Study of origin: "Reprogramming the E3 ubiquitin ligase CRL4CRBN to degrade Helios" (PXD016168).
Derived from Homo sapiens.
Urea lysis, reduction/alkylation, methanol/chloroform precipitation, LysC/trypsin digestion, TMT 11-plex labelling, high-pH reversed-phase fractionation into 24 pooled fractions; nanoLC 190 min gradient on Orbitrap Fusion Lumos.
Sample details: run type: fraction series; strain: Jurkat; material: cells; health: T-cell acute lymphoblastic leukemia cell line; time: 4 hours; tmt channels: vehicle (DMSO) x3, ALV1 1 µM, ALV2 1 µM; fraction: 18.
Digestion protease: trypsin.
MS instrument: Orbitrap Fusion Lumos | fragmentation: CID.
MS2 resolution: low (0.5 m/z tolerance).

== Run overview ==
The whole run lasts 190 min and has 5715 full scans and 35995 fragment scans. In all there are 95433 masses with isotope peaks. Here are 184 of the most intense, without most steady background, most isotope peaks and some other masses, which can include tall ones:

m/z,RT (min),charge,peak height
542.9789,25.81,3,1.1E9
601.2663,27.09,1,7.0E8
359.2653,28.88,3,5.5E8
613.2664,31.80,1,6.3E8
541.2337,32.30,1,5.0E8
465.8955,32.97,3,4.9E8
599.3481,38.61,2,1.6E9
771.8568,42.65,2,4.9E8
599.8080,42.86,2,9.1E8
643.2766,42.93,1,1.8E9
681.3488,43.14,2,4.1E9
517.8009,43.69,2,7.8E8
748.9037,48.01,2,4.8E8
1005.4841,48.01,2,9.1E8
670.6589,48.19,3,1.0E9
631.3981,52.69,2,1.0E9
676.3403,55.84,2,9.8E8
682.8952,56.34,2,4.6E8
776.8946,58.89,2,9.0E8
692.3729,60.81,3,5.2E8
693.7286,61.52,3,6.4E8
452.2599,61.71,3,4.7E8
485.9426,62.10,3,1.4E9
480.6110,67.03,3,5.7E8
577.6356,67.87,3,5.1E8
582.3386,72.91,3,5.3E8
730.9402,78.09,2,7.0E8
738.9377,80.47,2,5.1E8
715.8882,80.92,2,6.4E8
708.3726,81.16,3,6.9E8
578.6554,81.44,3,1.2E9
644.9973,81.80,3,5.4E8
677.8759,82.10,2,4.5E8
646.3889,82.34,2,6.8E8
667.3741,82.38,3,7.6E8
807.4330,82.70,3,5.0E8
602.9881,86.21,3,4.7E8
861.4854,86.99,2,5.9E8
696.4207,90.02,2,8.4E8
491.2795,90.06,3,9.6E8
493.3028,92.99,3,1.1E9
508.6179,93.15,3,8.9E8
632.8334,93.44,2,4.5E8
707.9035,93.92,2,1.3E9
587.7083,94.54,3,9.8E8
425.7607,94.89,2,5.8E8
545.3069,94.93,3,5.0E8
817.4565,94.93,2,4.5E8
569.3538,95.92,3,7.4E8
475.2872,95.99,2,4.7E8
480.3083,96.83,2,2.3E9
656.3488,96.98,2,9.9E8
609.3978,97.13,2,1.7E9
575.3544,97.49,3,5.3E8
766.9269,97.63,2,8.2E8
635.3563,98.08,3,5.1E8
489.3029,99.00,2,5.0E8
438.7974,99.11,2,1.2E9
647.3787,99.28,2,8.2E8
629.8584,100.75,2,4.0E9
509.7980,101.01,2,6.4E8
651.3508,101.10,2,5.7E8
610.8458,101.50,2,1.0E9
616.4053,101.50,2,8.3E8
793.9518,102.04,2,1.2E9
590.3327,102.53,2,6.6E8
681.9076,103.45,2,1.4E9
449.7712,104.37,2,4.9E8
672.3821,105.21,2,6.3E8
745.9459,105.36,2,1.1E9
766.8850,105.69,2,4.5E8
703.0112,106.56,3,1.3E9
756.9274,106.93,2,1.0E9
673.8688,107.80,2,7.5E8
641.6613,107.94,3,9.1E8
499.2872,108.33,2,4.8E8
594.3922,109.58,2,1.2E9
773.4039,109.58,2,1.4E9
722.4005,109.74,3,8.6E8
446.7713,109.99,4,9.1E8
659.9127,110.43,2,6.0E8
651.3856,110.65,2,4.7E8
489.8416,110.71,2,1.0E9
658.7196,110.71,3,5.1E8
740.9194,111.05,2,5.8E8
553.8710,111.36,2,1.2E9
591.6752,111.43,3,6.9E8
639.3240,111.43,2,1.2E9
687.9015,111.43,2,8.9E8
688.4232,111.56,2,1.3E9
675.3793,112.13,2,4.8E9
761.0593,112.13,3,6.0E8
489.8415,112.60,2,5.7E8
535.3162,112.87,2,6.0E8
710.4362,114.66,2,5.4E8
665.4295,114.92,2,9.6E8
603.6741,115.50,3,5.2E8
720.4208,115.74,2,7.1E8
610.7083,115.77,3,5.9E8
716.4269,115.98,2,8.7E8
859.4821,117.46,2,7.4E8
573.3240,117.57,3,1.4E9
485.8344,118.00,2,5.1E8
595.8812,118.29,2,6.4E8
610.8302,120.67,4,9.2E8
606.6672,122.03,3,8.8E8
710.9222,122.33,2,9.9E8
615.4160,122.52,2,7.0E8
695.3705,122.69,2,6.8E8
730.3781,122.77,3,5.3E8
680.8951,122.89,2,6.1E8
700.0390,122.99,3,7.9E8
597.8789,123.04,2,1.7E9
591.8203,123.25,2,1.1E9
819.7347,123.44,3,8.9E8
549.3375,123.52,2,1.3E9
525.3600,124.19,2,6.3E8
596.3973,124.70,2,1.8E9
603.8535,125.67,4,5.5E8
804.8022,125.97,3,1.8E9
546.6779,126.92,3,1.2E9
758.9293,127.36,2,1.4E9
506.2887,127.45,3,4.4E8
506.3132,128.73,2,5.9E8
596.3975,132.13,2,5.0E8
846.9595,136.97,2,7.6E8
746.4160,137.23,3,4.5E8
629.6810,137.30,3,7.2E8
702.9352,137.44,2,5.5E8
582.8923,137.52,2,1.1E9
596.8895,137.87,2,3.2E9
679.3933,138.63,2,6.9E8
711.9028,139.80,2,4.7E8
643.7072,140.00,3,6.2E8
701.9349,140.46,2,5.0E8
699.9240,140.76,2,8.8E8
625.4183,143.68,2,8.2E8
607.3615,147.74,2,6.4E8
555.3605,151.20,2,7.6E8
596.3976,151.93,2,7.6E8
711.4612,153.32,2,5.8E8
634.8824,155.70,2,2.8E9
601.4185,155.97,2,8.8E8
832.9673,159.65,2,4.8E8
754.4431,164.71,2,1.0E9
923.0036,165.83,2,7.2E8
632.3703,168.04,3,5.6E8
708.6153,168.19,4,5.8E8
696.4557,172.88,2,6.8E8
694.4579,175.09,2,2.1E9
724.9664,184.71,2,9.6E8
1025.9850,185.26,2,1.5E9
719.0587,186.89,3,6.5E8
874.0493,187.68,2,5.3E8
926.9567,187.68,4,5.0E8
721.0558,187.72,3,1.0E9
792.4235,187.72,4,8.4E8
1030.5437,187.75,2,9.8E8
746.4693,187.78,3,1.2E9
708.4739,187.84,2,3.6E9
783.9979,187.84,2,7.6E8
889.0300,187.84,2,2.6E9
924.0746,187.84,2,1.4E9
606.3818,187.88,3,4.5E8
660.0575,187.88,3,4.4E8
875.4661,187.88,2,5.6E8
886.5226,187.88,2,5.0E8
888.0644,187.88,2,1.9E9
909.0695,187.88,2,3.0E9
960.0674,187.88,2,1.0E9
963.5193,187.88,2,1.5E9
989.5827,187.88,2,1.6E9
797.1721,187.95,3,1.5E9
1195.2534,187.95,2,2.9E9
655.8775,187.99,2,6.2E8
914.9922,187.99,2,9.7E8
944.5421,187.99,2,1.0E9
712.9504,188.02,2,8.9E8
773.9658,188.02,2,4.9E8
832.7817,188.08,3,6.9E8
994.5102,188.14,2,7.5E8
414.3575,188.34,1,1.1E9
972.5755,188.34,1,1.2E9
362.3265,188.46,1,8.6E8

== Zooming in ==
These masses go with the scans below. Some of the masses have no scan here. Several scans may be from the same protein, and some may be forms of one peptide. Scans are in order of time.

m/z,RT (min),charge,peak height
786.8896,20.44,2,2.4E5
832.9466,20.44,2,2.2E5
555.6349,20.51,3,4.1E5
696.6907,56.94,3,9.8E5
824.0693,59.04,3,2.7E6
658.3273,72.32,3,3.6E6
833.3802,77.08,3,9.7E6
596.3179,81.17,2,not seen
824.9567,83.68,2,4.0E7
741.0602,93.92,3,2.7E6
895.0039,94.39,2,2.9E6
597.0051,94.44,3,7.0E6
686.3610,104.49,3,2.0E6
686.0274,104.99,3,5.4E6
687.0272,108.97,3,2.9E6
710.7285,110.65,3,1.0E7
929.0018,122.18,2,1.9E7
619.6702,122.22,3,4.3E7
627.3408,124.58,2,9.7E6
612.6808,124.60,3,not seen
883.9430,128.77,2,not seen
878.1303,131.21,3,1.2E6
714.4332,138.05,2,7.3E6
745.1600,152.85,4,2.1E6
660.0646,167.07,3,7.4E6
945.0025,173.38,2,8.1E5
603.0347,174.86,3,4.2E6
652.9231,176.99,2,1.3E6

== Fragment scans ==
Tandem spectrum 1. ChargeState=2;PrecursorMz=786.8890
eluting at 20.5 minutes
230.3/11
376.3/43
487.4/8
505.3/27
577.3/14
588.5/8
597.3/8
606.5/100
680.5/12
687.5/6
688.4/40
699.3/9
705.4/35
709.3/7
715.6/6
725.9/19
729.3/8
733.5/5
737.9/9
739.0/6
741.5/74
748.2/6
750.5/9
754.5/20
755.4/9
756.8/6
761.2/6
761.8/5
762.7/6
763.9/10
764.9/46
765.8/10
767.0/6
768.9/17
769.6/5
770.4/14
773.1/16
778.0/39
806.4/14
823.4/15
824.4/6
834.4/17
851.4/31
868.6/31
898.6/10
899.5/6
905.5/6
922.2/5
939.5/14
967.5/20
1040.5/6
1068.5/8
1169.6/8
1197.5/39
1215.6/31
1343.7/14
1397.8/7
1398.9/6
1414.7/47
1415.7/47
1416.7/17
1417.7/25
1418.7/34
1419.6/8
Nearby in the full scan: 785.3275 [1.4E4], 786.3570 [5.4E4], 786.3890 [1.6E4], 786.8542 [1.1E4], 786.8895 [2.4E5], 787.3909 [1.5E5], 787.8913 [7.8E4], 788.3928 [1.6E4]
Candidate peptides: no peptide assigned

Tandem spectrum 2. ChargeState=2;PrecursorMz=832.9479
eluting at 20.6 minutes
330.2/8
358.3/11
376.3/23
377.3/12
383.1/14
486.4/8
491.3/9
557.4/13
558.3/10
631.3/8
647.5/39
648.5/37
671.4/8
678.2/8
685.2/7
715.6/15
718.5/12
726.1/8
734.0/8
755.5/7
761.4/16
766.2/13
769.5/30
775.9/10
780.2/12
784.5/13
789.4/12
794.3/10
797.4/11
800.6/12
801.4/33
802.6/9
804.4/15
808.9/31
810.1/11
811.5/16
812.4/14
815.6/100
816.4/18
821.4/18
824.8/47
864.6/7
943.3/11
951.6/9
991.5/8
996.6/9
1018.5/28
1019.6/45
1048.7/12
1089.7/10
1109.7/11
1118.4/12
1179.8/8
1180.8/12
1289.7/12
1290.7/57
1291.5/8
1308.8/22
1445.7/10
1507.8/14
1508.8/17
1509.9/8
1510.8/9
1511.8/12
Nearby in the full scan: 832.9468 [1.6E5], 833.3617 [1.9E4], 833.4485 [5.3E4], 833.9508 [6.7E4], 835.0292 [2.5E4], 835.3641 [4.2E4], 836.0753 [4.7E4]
Candidate peptides: {"[+229.1629]-QQASASTDGVDK[+229.1629]": 0.99}
Peak identities: 330.2 is a_1, 358.3 is b_1, 376.3 is y_1, 486.4 is b_2, 491.3 is y_2, 557.4 is b_3, 647.5 is y_4, 715.6 is b_5, 784.5 is b_6-H2O, 824.8 is precursor-NH3++, 1018.5 is b_8, 1179.8 is y_10, 1289.7 is b_11 or y_11-H2O, 1290.7 is y_11-NH3

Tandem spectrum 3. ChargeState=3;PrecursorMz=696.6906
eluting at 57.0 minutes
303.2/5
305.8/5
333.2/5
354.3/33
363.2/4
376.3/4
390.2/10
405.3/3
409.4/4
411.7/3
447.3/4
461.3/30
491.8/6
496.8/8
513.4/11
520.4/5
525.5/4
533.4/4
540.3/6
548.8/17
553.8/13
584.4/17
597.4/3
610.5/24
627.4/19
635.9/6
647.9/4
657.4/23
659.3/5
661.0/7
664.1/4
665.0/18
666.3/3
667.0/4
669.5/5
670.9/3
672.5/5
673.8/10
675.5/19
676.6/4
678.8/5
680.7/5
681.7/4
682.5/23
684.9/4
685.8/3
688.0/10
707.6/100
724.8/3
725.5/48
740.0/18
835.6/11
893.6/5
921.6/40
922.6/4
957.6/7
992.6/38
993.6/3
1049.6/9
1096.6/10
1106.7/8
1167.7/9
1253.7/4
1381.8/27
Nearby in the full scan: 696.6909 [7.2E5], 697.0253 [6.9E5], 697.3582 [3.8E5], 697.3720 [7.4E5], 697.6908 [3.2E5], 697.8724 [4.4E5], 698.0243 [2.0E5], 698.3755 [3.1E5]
Candidate peptides: {"[+229.1629]-GM[+15.9949]YQPVAGGM[+15.9949]QPPPLQR": 0.99}
Peak identities: 303.2 is y_2, 305.8 is y_5++, 354.3 is y_6++, 461.3 is b_6++, 513.4 is y_4, 520.4 is y_9++, 525.5 is b_8++, 548.8 is y_10++, 553.8 is b_9++, 584.4 is y_11++, 597.4 is b_3, 610.5 is y_5, 627.4 is b_10++, 682.5 is y_13++ or b_11-H2O++, 707.6 is y_6, 725.5 is b_4, 740.0 is b_12++, 835.6 is y_7, 921.6 is b_6, 922.6 is b_6 isotope, 957.6 is b_16++, 992.6 is b_7, 993.6 is b_7 isotope, 1049.6 is b_8, 1096.6 is y_10, 1106.7 is b_9, 1167.7 is y_11, 1253.7 is b_10, 1381.8 is b_11

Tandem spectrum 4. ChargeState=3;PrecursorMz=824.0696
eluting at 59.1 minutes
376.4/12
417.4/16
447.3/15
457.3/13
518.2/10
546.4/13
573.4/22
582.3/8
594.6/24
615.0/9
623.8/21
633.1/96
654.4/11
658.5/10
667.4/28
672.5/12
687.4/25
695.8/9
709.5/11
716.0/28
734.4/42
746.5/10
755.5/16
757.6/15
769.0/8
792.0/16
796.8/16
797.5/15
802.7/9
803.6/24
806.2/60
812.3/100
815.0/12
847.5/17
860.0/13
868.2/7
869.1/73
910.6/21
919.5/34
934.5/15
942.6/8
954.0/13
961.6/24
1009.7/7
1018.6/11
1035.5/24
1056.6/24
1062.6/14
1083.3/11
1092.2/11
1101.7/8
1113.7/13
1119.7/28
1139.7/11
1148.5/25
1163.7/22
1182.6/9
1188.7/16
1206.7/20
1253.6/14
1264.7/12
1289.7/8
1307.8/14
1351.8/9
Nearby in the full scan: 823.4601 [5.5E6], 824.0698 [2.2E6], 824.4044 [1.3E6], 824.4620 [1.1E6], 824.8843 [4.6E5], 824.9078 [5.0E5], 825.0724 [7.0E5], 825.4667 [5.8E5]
Candidate peptides: {"[+229.1629]-NISQDM[+15.9949]TQTSGTNLTSEELR": 0.99}
Peak identities: 417.4 is y_3, 457.3 is b_2, 546.4 is y_4, 582.3 is b_8++, 633.1 is b_9++, 654.4 is y_12++ or b_4-H2O, 667.4 is b_10-H2O++, 672.5 is b_4, 734.4 is y_6, 746.5 is b_12-H2O++, 755.5 is b_12++, 769.0 is y_14++, 803.6 is b_13-H2O++, 812.3 is b_13++, 847.5 is y_7, 860.0 is b_14-H2O++, 869.1 is b_14++, 910.6 is b_15-H2O++, 919.5 is b_15++, 934.5 is b_6, 954.0 is b_16-H2O++, 961.6 is y_8, 1018.6 is b_17-H2O++ or b_7-NH3, 1035.5 is b_7, 1062.6 is y_9, 1083.3 is b_18-H2O++, 1092.2 is b_18++, 1101.7 is y_10-H2O, 1119.7 is y_10, 1139.7 is b_19-H2O++, 1148.5 is b_19++, 1163.7 is b_8, 1206.7 is y_11, 1264.7 is b_9, 1289.7 is y_12-H2O, 1307.8 is y_12, 1351.8 is b_10

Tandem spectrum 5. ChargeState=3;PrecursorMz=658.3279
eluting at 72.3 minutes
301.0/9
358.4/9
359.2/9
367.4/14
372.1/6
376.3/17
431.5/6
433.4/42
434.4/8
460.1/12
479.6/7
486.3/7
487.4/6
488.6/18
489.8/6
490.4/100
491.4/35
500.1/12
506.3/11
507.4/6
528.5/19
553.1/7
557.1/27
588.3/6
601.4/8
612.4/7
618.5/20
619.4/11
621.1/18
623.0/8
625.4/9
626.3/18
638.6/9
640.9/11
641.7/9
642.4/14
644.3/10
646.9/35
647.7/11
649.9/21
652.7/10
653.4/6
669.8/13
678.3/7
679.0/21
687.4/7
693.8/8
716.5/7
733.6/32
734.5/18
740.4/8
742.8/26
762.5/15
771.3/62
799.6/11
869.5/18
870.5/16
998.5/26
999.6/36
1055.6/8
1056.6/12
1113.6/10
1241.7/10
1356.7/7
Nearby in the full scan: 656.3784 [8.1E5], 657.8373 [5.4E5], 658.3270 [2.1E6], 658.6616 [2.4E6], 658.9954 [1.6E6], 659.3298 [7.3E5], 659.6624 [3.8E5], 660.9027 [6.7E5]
Candidate peptides: {"[+229.1629]-EFFSEEGGQDQGGK[+229.1629]": 0.99}
Peak identities: 358.4 is y_1-H2O, 367.4 is y_5++, 376.3 is y_1, 431.5 is y_6++, 433.4 is y_2, 434.4 is y_2 isotope, 460.1 is y_7++, 488.6 is y_8++, 490.4 is y_3, 491.4 is y_3 isotope, 506.3 is b_2, 528.5 is b_7++, 553.1 is y_9++, 557.1 is b_8++, 601.4 is y_4-NH3, 618.5 is y_4, 619.4 is y_4 isotope, 621.1 is b_9++, 625.4 is a_3, 652.7 is precursor-H2O+++, 653.4 is b_3, 678.3 is b_10++, 716.5 is y_5-NH3, 733.6 is y_5 or b_11-H2O++, 740.4 is b_4, 742.8 is b_11++, 799.6 is b_13++, 869.5 is b_5, 998.5 is b_6, 1055.6 is b_7

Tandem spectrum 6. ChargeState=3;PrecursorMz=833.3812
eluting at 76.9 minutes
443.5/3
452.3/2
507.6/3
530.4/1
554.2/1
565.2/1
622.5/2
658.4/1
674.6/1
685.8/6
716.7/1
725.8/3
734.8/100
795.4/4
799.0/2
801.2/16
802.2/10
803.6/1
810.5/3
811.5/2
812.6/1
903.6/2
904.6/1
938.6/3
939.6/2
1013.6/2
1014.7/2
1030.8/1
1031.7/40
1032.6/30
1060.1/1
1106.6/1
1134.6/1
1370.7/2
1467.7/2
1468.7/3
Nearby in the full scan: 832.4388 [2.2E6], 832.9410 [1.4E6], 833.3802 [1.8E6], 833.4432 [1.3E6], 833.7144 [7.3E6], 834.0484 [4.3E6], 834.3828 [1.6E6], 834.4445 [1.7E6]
Candidate peptides: no peptide assigned

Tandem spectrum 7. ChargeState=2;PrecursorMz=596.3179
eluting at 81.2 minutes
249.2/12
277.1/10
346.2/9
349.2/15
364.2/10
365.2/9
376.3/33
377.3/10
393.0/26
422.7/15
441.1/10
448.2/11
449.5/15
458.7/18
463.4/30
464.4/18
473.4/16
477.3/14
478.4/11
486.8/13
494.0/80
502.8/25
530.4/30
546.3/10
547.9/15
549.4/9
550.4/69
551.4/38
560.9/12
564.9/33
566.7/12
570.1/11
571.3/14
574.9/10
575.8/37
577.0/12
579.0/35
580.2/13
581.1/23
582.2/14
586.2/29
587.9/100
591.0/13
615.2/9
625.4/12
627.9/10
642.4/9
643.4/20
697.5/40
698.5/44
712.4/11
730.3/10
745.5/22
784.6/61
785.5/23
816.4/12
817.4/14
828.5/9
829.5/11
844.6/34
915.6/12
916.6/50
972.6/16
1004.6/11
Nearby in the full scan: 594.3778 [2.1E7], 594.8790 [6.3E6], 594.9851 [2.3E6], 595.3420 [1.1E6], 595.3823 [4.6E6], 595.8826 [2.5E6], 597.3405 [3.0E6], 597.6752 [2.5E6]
Candidate peptides: no reliable match

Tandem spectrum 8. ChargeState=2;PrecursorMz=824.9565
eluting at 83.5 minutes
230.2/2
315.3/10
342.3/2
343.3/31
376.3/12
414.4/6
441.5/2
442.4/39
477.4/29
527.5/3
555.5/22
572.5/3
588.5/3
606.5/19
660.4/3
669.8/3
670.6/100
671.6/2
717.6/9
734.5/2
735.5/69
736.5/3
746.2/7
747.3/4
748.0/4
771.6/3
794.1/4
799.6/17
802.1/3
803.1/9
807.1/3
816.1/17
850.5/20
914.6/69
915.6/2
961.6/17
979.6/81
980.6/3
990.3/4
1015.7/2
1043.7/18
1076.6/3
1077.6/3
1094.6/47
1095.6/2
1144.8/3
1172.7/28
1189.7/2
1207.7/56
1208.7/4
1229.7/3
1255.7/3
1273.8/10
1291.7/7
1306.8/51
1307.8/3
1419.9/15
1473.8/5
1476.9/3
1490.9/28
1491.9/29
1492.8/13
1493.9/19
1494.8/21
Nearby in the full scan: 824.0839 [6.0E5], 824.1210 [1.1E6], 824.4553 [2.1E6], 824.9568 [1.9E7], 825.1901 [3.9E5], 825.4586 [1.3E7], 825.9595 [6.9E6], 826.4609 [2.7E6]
Candidate peptides: {"[+229.1629]-LVLDEDEETK[+229.1629]": 0.99}
Peak identities: 315.3 is a_1, 343.3 is b_1, 376.3 is y_1, 414.4 is a_2, 442.4 is b_2, 477.4 is y_2, 527.5 is a_3, 555.5 is b_3, 588.5 is y_3-H2O, 606.5 is y_3, 670.6 is b_4, 671.6 is b_4 isotope, 717.6 is y_4-H2O, 735.5 is y_4, 736.5 is y_4 isotope, 771.6 is a_5, 799.6 is b_5, 816.1 is precursor-H2O++, 850.5 is y_5, 914.6 is b_6, 915.6 is b_6 isotope, 961.6 is y_6-H2O, 979.6 is y_6, 980.6 is y_6 isotope, 1015.7 is a_7, 1043.7 is b_7, 1076.6 is y_7-H2O, 1077.6 is y_7-NH3, 1094.6 is y_7, 1095.6 is y_7 isotope, 1172.7 is b_8, 1189.7 is y_8-H2O, 1207.7 is y_8, 1208.7 is y_8 isotope, 1255.7 is b_9-H2O, 1273.8 is b_9, 1306.8 is y_9, 1307.8 is y_9 isotope

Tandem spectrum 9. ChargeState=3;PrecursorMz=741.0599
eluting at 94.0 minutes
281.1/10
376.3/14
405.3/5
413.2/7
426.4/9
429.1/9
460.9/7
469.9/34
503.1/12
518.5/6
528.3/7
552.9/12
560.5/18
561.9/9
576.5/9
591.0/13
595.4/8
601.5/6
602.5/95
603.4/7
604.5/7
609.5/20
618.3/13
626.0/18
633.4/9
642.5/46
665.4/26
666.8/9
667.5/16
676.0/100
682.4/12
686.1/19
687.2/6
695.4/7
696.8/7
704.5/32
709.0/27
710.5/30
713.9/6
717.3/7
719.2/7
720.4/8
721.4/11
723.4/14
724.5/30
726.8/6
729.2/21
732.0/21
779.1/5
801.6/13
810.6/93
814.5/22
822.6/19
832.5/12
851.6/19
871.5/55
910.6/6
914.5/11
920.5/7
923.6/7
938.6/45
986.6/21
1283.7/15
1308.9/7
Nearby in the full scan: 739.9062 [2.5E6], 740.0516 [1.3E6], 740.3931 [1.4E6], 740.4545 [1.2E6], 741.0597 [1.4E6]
Candidate peptides: {"[+229.1629]-AIGGHWSPSLDGPDPEK[+229.1629]": 0.99}
Peak identities: 376.3 is y_1, 426.4 is b_6++, 469.9 is b_7++, 518.5 is b_8++, 528.3 is b_4, 552.9 is b_9-H2O++, 561.9 is b_9++, 602.5 is y_3, 603.4 is y_3 isotope, 609.5 is b_10-H2O++, 618.3 is b_10++, 633.4 is y_10-H2O++, 642.5 is y_10++, 665.4 is b_5, 676.0 is b_11++, 686.1 is y_11++, 695.4 is b_12-H2O++, 704.5 is b_12++, 779.1 is y_12++, 801.6 is b_14-H2O++, 810.6 is b_14++, 814.5 is y_5, 851.6 is b_6, 871.5 is y_6, 910.6 is a_7, 914.5 is b_16-H2O++, 920.5 is b_7-H2O, 923.6 is b_16++, 938.6 is b_7, 986.6 is y_7, 1283.7 is y_10

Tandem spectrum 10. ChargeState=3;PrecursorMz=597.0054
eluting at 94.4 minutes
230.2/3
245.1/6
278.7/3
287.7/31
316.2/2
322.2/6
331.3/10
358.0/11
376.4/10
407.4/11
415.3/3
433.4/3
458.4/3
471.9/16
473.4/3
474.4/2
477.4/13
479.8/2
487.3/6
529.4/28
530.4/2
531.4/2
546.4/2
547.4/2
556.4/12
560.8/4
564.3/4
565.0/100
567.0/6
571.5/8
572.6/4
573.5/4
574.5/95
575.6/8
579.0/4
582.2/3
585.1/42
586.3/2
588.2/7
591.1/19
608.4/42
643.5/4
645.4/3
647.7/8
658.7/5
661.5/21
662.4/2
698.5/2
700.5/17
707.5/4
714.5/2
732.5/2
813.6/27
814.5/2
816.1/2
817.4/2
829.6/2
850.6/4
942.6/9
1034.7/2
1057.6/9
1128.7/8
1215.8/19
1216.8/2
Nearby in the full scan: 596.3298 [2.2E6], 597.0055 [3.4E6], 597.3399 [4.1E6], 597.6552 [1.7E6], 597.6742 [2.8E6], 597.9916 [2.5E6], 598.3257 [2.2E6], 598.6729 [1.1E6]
Candidate peptides: {"[+229.1629]-EVIEIEDASPTK[+229.1629]": 0.99}
Peak identities: 287.7 is y_3++, 331.3 is a_1 or y_4++, 376.4 is y_1, 407.4 is b_5++, 415.3 is y_6-H2O++, 458.4 is b_2, 471.9 is b_6++, 477.4 is y_2, 529.4 is b_7++, 565.0 is b_8++, 571.5 is b_3, 574.5 is y_3, 575.6 is y_3 isotope, 591.1 is precursor-H2O+++, 608.4 is b_9++, 643.5 is y_4-H2O, 661.5 is y_4, 662.4 is y_4 isotope, 700.5 is b_4, 714.5 is y_5-H2O, 732.5 is y_5, 813.6 is b_5, 814.5 is b_5 isotope, 829.6 is y_6-H2O, 942.6 is b_6, 1057.6 is b_7, 1128.7 is b_8, 1215.8 is b_9, 1216.8 is b_9 isotope

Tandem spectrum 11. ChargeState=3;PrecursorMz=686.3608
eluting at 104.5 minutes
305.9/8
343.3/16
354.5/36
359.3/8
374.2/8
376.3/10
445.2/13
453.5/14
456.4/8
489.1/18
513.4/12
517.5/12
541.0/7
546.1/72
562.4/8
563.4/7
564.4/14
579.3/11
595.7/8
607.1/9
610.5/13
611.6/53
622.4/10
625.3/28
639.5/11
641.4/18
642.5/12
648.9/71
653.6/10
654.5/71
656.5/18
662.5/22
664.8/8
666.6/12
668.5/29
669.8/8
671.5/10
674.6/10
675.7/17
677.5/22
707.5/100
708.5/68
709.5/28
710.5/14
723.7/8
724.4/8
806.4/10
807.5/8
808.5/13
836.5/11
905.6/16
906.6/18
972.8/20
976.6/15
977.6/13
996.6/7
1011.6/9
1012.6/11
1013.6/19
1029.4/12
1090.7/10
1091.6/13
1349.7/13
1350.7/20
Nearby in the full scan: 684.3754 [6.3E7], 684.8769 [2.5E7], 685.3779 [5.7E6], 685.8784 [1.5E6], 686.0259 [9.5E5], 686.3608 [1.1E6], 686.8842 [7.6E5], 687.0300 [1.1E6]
Candidate peptides: {"[+229.1629]-GMYQPVAGGMQPPPLQR picked at isotope +1": 0.95}
Peak identities: 305.9 is y_5++, 354.5 is y_6++, 513.4 is y_4, 517.5 is b_8++, 541.0 is y_10++, 546.1 is b_9++, 610.5 is y_5, 611.6 is b_10++, 674.6 is y_13++, 675.7 is b_11++, 707.5 is y_6, 806.4 is b_5, 905.6 is b_6, 976.6 is b_7, 1090.7 is b_9, 1349.7 is b_11

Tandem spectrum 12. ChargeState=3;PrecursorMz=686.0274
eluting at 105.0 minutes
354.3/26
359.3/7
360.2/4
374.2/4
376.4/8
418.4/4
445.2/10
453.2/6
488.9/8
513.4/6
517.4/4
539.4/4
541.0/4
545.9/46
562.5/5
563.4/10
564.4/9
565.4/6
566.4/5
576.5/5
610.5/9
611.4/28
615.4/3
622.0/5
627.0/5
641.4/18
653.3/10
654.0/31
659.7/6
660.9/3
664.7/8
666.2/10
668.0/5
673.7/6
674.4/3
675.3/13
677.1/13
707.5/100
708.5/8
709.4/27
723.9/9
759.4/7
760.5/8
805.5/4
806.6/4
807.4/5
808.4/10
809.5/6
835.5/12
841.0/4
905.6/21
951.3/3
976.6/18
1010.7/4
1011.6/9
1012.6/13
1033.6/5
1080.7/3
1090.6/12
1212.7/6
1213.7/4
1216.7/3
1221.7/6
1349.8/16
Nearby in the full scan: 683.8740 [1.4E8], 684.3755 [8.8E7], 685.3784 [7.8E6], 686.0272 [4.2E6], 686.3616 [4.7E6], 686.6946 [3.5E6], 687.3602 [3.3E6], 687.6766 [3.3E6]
Relative to scan 3, the neutral mass is about 31.99 Da lighter. Recurring here: scan 3's y_4, y_5, y_6, y_6++ and y_7. Moved by the same mass, divided by the ion's charge: scan 3's b_10 to 1221.7, b_10++ to 611.4, b_11 to 1349.8, b_12++ to 723.9.
Candidate peptides: {"[+229.1629]-GMYQPVAGGMQPPPLQR": 0.99}
Peak identities: 354.3 is y_6++, 418.4 is b_2, 513.4 is y_4, 517.4 is b_8++, 541.0 is y_10++, 545.9 is b_9++, 563.4 is b_3-H2O, 576.5 is y_11++, 610.5 is y_5, 611.4 is b_10++, 674.4 is y_13++, 675.3 is b_11++, 707.5 is y_6, 708.5 is y_6 isotope, 709.4 is b_4, 723.9 is b_12++, 835.5 is y_7, 905.6 is b_6, 976.6 is b_7, 1033.6 is b_8, 1080.7 is y_10, 1090.6 is b_9, 1221.7 is b_10, 1349.8 is b_11

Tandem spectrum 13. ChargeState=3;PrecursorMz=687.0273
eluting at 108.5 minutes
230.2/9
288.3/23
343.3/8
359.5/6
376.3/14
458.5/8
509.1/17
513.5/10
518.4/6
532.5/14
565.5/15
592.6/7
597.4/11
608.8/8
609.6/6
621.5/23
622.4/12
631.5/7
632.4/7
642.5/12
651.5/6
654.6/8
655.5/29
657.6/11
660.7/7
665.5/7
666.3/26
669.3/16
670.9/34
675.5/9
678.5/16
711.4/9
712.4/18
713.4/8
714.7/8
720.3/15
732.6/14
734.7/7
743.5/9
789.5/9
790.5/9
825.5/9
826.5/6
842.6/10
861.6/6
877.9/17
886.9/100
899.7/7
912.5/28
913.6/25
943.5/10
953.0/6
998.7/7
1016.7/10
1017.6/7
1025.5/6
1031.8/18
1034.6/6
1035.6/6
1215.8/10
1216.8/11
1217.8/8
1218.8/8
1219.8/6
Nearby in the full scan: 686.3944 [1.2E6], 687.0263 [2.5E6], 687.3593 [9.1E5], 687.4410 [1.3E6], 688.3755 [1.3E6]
Candidate peptides: {"[+229.1629]-LYDPASGTISLDGHDIR": 0.99}
Peak identities: 288.3 is y_2, 343.3 is b_1, 376.3 is y_10+++, 509.1 is b_8-H2O++, 513.5 is y_9++, 565.5 is b_9-H2O++, 592.6 is y_11++, 597.4 is y_5, 621.5 is b_3, 622.4 is b_3 isotope, 665.5 is b_11-H2O++, 670.9 is y_13++, 712.4 is y_6, 713.4 is y_6 isotope, 720.3 is y_14++, 789.5 is b_5, 825.5 is y_7, 912.5 is y_8, 1025.5 is y_9, 1034.6 is b_8

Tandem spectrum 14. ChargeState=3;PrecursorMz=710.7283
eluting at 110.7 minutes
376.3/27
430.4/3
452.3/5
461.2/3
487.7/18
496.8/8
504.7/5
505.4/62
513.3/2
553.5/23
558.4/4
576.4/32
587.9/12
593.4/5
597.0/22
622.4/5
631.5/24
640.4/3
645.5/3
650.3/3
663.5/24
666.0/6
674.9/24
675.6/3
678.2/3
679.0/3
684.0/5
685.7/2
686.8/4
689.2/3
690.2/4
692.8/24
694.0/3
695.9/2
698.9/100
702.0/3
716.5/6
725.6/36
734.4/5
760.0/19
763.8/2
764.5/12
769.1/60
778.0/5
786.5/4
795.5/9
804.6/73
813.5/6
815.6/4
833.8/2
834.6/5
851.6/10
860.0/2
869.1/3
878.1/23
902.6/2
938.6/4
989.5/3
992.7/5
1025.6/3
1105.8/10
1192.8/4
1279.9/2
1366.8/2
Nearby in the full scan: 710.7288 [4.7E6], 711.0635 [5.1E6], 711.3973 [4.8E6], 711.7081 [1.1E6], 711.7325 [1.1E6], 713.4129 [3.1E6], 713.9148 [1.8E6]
Candidate peptides: {"[+229.1629]-TVYLQSALSSSTSAEK[+229.1629]": 0.99}
Peak identities: 376.3 is y_1, 430.4 is b_2, 496.8 is b_7++, 505.4 is y_2, 513.3 is y_8++, 553.5 is b_8++, 558.4 is y_3-H2O, 576.4 is y_3, 587.9 is b_9-H2O++, 593.4 is b_3, 631.5 is b_10-H2O++, 645.5 is y_4-H2O, 663.5 is y_4, 674.9 is b_11-H2O++, 684.0 is b_11++, 725.6 is b_12-H2O++, 764.5 is y_5, 769.1 is b_13-H2O++, 778.0 is b_13++, 804.6 is b_14-H2O++, 834.6 is b_5, 851.6 is y_6, 869.1 is b_15-H2O++, 878.1 is b_15++, 938.6 is y_7, 992.7 is b_7, 1025.6 is y_8, 1105.8 is b_8, 1192.8 is b_9, 1279.9 is b_10, 1366.8 is b_11

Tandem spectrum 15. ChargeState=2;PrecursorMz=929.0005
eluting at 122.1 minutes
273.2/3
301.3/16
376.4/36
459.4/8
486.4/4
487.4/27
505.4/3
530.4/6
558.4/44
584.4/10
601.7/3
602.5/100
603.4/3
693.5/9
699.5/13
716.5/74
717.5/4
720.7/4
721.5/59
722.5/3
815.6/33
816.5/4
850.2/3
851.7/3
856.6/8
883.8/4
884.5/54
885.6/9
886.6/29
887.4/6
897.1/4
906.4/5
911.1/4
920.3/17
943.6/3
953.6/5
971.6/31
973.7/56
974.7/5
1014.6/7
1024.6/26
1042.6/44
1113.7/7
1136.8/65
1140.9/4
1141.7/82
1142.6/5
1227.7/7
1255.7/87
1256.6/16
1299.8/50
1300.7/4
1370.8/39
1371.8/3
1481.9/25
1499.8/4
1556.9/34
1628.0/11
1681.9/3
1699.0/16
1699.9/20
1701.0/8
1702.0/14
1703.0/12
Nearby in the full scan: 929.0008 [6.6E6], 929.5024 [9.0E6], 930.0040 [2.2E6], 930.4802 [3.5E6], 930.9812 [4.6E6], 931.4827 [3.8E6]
Candidate peptides: {"[+229.1629]-AWAYYSAVNPEK[+229.1629]": 0.99}
Peak identities: 273.2 is a_1, 301.3 is b_1, 376.4 is y_1, 459.4 is a_2, 487.4 is b_2, 505.4 is y_2, 530.4 is a_3, 558.4 is b_3, 584.4 is y_3-H2O, 602.5 is y_3, 603.4 is y_3 isotope, 693.5 is a_4, 699.5 is y_4-NH3, 716.5 is y_4, 717.5 is y_4 isotope, 721.5 is b_4, 722.5 is b_4 isotope, 815.6 is y_5, 816.5 is y_5 isotope, 856.6 is a_5, 884.5 is b_5, 885.6 is b_5 isotope, 886.6 is y_6, 920.3 is precursor-H2O++, 943.6 is a_6, 953.6 is b_6-H2O, 971.6 is b_6, 973.7 is y_7, 974.7 is y_7 isotope, 1014.6 is a_7, 1024.6 is b_7-H2O, 1042.6 is b_7, 1113.7 is a_8, 1136.8 is y_8, 1141.7 is b_8, 1142.6 is b_8 isotope, 1227.7 is a_9, 1255.7 is b_9, 1256.6 is b_9 isotope, 1299.8 is y_9, 1300.7 is y_9 isotope, 1370.8 is y_10, 1371.8 is y_10 isotope, 1481.9 is b_11, 1556.9 is y_11

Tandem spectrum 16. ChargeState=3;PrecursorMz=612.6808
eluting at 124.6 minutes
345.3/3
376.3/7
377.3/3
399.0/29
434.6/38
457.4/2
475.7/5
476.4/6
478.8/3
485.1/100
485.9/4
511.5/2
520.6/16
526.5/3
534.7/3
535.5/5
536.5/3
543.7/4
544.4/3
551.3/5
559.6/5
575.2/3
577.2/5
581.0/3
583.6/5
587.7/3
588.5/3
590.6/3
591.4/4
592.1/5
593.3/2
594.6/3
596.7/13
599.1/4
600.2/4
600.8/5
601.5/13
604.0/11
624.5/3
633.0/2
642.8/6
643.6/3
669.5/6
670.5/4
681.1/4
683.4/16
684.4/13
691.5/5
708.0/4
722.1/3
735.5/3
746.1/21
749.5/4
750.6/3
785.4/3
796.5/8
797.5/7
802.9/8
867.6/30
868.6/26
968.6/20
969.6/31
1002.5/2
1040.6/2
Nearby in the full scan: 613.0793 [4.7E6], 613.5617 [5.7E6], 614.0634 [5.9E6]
Candidate peptides: {"[+229.1629]-NLPEIAPSDPVQIGR picked at isotope +1": 0.90, "[+229.1629]-NLPEIAPSDPVQ[+0.9840]IGR": 0.05}
Peak identities (top candidate): 345.3 is y_3, 399.0 is b_5++, 434.6 is b_6++, 457.4 is b_2, 485.1 is y_9++, 520.6 is y_10++, 669.5 is y_6, 683.4 is b_4, 746.1 is b_12++, 796.5 is b_5, 867.6 is b_6, 968.6 is y_9

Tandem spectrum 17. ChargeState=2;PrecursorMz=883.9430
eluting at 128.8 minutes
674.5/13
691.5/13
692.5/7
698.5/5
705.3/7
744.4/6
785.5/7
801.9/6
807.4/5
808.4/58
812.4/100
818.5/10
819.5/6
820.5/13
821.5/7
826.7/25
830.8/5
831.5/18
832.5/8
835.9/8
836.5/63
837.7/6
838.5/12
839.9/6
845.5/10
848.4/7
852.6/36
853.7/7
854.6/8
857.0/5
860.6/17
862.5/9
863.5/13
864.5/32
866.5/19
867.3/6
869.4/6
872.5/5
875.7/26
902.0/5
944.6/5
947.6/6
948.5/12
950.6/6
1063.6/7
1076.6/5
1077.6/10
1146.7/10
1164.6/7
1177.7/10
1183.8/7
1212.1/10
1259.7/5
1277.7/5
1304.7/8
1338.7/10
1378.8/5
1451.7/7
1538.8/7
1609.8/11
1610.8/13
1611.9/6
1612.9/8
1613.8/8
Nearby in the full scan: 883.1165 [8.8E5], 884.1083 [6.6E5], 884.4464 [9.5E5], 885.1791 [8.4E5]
Candidate peptides: {"[+229.1629]-SLC[+57.0215]N[+0.9840]LEESITSAGR": 0.50, "another sequence or form": 0.50}
Peak identities: 674.5 is y_7-NH3, 691.5 is y_7, 692.5 is y_7 isotope, 705.3 is b_4, 818.5 is b_5, 819.5 is b_5 isotope, 820.5 is y_8, 821.5 is y_8 isotope, 947.6 is b_6, 1076.6 is b_7, 1146.7 is b_8-NH3, 1177.7 is y_11, 1259.7 is b_9-NH3

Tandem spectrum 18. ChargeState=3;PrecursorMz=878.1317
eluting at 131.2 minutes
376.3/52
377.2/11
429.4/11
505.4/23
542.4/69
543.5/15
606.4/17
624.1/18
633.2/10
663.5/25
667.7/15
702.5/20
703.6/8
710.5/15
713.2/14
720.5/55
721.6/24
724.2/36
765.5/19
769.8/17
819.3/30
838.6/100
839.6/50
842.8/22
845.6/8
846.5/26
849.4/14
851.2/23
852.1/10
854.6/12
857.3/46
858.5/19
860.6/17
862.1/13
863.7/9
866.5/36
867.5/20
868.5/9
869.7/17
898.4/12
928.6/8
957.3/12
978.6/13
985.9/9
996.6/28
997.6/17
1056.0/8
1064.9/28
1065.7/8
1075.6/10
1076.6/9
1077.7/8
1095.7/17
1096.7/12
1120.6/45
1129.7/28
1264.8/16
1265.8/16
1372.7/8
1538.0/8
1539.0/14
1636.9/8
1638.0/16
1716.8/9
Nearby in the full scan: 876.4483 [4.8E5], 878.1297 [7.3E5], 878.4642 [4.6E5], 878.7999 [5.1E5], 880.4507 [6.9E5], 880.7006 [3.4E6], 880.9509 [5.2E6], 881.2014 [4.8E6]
Candidate peptides: {"[+229.1629]-QALPAQPESLC[+57.0215]IVEM[+15.9949]GGTEK[+229.1629]": 0.99}
Peak identities: 376.3 is y_1, 377.2 is y_1 isotope, 429.4 is b_2, 505.4 is y_2, 542.4 is b_3, 543.5 is b_3 isotope, 606.4 is y_3, 624.1 is b_10-H2O++, 633.2 is b_10++, 663.5 is y_4, 702.5 is y_5-H2O, 703.6 is y_5-H2O isotope, 710.5 is b_5, 713.2 is b_11++, 720.5 is y_5, 721.6 is y_5 isotope, 769.8 is b_12++, 819.3 is b_13++, 838.6 is b_6, 839.6 is b_6 isotope, 898.4 is y_14++, 957.3 is b_15++, 978.6 is y_7-H2O, 985.9 is b_16++, 996.6 is y_7, 1064.9 is b_18++, 1095.7 is y_8, 1096.7 is y_8 isotope, 1264.8 is b_10, 1538.0 is b_12, 1636.9 is b_13

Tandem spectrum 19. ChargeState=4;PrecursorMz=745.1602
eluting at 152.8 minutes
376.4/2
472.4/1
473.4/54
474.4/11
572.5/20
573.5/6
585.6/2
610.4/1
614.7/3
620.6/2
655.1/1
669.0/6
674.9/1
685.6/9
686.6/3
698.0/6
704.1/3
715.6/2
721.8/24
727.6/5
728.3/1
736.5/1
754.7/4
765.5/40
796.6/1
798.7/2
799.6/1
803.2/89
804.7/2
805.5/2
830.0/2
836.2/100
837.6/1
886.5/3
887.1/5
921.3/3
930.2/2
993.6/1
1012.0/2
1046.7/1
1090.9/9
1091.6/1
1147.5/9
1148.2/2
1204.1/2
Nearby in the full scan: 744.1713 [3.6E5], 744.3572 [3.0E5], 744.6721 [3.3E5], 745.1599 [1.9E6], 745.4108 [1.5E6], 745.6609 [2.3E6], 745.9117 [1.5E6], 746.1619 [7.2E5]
Candidate peptides: {"[+229.1629]-K[+229.1629]LDDSC[+57.0215]SGSVTYSYSALIVPK[+229.1629]": 0.99}
Peak identities: 376.4 is y_1, 473.4 is y_2, 474.4 is y_2 isotope, 572.5 is y_3, 573.5 is y_3 isotope, 685.6 is y_4, 686.6 is y_4 isotope, 754.7 is b_10++, 798.7 is y_5, 799.6 is y_5 isotope, 886.5 is b_12++, 930.2 is b_13++, 1090.9 is b_16++, 1147.5 is b_17++

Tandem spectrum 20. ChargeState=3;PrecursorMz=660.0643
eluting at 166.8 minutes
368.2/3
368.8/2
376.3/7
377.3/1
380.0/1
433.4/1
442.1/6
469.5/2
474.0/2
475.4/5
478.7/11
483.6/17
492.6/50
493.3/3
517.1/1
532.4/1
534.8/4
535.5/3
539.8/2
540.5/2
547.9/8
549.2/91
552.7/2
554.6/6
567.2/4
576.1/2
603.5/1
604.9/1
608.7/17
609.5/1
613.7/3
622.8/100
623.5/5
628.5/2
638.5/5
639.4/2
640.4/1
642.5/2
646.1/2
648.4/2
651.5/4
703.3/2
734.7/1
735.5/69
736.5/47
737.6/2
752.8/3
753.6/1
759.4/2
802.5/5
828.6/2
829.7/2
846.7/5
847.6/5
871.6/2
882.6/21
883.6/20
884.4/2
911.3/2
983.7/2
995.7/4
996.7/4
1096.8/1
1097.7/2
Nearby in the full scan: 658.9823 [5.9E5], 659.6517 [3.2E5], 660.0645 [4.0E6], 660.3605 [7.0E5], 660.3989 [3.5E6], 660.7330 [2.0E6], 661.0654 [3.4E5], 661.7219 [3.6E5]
Candidate peptides: {"[+229.1629]-TILTTSHLFPYVK[+229.1629]": 0.99}
Peak identities: 376.3 is y_1, 377.3 is y_1 isotope, 475.4 is y_2, 483.6 is b_7-H2O++, 492.6 is b_7++, 549.2 is b_8++, 622.8 is b_9++, 638.5 is y_3, 639.4 is y_3 isotope, 735.5 is y_4, 846.7 is b_6, 882.6 is y_5, 983.7 is b_7, 995.7 is y_6

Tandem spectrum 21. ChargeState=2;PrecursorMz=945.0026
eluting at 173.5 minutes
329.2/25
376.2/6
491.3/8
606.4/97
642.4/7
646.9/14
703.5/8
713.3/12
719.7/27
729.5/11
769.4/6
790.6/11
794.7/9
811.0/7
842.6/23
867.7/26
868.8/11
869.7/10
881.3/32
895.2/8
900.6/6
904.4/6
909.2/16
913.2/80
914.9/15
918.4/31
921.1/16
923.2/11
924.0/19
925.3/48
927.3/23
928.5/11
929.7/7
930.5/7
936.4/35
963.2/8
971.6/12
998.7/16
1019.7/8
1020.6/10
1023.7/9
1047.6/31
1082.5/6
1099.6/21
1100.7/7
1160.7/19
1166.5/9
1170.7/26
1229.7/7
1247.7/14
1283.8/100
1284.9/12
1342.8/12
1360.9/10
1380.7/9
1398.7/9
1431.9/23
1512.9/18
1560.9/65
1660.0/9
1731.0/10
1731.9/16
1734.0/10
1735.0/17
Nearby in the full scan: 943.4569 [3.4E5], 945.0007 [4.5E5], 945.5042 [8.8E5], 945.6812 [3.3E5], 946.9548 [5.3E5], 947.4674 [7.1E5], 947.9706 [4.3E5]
Candidate peptides: {"[+229.1629]-FNDLAQELSIAEPGR": 0.99}
Peak identities: 329.2 is y_3, 491.3 is b_2, 606.4 is b_3, 642.4 is y_6, 719.7 is b_4, 729.5 is y_7, 790.6 is b_5, 842.6 is y_8, 900.6 is b_6-H2O, 936.4 is precursor-H2O++, 971.6 is y_9, 1019.7 is a_7, 1047.6 is b_7, 1082.5 is y_10-NH3, 1099.6 is y_10, 1100.7 is y_10 isotope, 1160.7 is b_8, 1170.7 is y_11, 1229.7 is b_9-H2O, 1247.7 is b_9, 1283.8 is y_12, 1284.9 is y_12 isotope, 1342.8 is b_10-H2O, 1360.9 is b_10, 1398.7 is y_13, 1431.9 is b_11, 1512.9 is y_14, 1560.9 is b_12

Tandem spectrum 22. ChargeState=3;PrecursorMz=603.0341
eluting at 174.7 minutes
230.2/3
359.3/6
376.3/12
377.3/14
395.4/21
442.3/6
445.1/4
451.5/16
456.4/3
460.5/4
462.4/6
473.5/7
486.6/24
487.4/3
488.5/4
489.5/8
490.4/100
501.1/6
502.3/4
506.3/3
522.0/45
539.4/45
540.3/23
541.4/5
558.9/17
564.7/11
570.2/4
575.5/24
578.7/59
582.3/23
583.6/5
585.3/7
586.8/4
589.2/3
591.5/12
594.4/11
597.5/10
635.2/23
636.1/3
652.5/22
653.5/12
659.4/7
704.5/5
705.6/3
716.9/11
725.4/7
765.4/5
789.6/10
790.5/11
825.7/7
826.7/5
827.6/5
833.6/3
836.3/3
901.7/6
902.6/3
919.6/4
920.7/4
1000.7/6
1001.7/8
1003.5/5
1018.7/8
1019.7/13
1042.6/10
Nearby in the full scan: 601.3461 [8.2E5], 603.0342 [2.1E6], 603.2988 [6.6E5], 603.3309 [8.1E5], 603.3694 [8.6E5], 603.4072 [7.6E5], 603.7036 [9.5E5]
Candidate peptides: {"[+229.1629]-FTLLQSVHIYK[+229.1629]": 0.98}
Peak identities: 359.3 is y_1-NH3, 376.3 is y_1, 377.3 is b_1, 395.4 is y_4++, 445.1 is y_5++, 451.5 is b_6-H2O++, 488.5 is y_6++, 539.4 is y_2, 578.7 is b_8++, 591.5 is b_3, 597.5 is precursor-H2O+++, 635.2 is b_9++, 652.5 is y_3, 653.5 is y_3 isotope, 704.5 is b_4, 705.6 is b_4 isotope, 716.9 is b_10++, 789.6 is y_4, 919.6 is b_6, 1000.7 is b_7-H2O, 1001.7 is b_7-NH3, 1018.7 is b_7

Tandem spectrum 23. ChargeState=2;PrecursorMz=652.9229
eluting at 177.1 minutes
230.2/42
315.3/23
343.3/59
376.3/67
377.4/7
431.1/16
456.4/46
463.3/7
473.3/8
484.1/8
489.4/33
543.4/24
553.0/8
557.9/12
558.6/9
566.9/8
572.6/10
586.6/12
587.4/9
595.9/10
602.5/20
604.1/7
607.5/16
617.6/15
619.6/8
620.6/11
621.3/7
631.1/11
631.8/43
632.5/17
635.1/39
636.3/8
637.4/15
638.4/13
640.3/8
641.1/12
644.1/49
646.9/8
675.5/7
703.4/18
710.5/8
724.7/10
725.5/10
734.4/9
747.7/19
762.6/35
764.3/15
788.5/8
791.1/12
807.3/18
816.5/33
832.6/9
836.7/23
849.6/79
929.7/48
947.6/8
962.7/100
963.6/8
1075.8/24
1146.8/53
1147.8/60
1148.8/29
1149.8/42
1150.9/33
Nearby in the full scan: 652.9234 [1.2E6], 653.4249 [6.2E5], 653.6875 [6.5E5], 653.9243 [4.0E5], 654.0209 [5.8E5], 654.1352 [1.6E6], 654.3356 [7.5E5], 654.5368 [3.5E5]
Candidate peptides: {"[+229.1629]-LLSC[+57.0215]LLK[+229.1629]": 0.99}
Peak identities: 315.3 is a_1, 343.3 is b_1, 376.3 is y_1, 377.4 is y_1 isotope, 456.4 is b_2, 489.4 is y_2, 543.4 is b_3, 602.5 is y_3, 644.1 is precursor-H2O++, 675.5 is a_4, 703.4 is b_4, 762.6 is y_4, 788.5 is a_5, 816.5 is b_5, 849.6 is y_5, 929.7 is b_6, 962.7 is y_6, 963.6 is y_6 isotope

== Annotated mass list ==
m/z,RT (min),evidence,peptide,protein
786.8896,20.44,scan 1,unlabelled,-
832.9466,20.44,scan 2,[+229.1629]-QQASASTDGVDK[+229.1629],ATRX
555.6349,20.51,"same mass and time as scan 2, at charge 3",[+229.1629]-QQASASTDGVDK[+229.1629],ATRX
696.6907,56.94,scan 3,[+229.1629]-GM[+15.9949]YQPVAGGM[+15.9949]QPPPLQR,ATRX
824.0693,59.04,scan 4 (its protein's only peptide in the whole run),[+229.1629]-NISQDM[+15.9949]TQTSGTNLTSEELR,ATXN3 (rests on one peptide)
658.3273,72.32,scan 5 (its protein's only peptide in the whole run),[+229.1629]-EFFSEEGGQDQGGK[+229.1629],EDEM1 (rests on one peptide)
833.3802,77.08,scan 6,unlabelled,-
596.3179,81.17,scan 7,unlabelled,-
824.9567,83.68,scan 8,[+229.1629]-LVLDEDEETK[+229.1629],ATRX
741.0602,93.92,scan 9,[+229.1629]-AIGGHWSPSLDGPDPEK[+229.1629],CCAR1
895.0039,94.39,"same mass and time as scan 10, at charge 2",[+229.1629]-EVIEIEDASPTK[+229.1629],ATRX
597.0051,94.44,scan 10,[+229.1629]-EVIEIEDASPTK[+229.1629],ATRX
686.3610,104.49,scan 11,[+229.1629]-GMYQPVAGGMQPPPLQR picked at isotope +1,ATRX
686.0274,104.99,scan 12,[+229.1629]-GMYQPVAGGMQPPPLQR,ATRX
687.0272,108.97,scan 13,[+229.1629]-LYDPASGTISLDGHDIR,ABCB10
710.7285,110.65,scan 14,[+229.1629]-TVYLQSALSSSTSAEK[+229.1629],EI24
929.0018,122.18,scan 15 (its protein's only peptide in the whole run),[+229.1629]-AWAYYSAVNPEK[+229.1629],F5 (rests on one peptide)
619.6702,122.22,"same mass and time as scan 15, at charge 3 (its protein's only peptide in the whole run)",[+229.1629]-AWAYYSAVNPEK[+229.1629],F5 (rests on one peptide)
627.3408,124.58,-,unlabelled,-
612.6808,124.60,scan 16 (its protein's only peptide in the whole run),[+229.1629]-NLPEIAPSDPVQIGR picked at isotope +1,ATG2B (rests on one peptide)
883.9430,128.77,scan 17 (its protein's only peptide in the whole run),[+229.1629]-SLC[+57.0215]N[+0.9840]LEESITSAGR (uncertain),"FAM98B, if the peptide is right (rests on one peptide)"
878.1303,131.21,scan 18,[+229.1629]-QALPAQPESLC[+57.0215]IVEM[+15.9949]GGTEK[+229.1629],SF3B3
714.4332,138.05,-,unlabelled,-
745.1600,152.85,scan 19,[+229.1629]-K[+229.1629]LDDSC[+57.0215]SGSVTYSYSALIVPK[+229.1629],ATRX
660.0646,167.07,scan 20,[+229.1629]-TILTTSHLFPYVK[+229.1629],DOCK10
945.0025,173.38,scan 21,[+229.1629]-FNDLAQELSIAEPGR,CRAMP1
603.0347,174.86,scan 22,[+229.1629]-FTLLQSVHIYK[+229.1629],MRPS10
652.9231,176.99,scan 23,[+229.1629]-LLSC[+57.0215]LLK[+229.1629],CRAMP1

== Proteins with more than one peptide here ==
- Scans 2, 3, 8, 10, 11, 12 and 19: 5 peptides of Transcriptional regulator ATRX (ATRX, P46100). These scans cover residues 330-350, 912-923, 1519-1530, 1537-1546 and 2458-2474 of its 2492 residues.
- Scans 21 and 23: 2 peptides of Protein cramped-like (CRAMP1, Q96RY5). These scans cover residues 729-735 and 1236-1250 of its 1269 residues.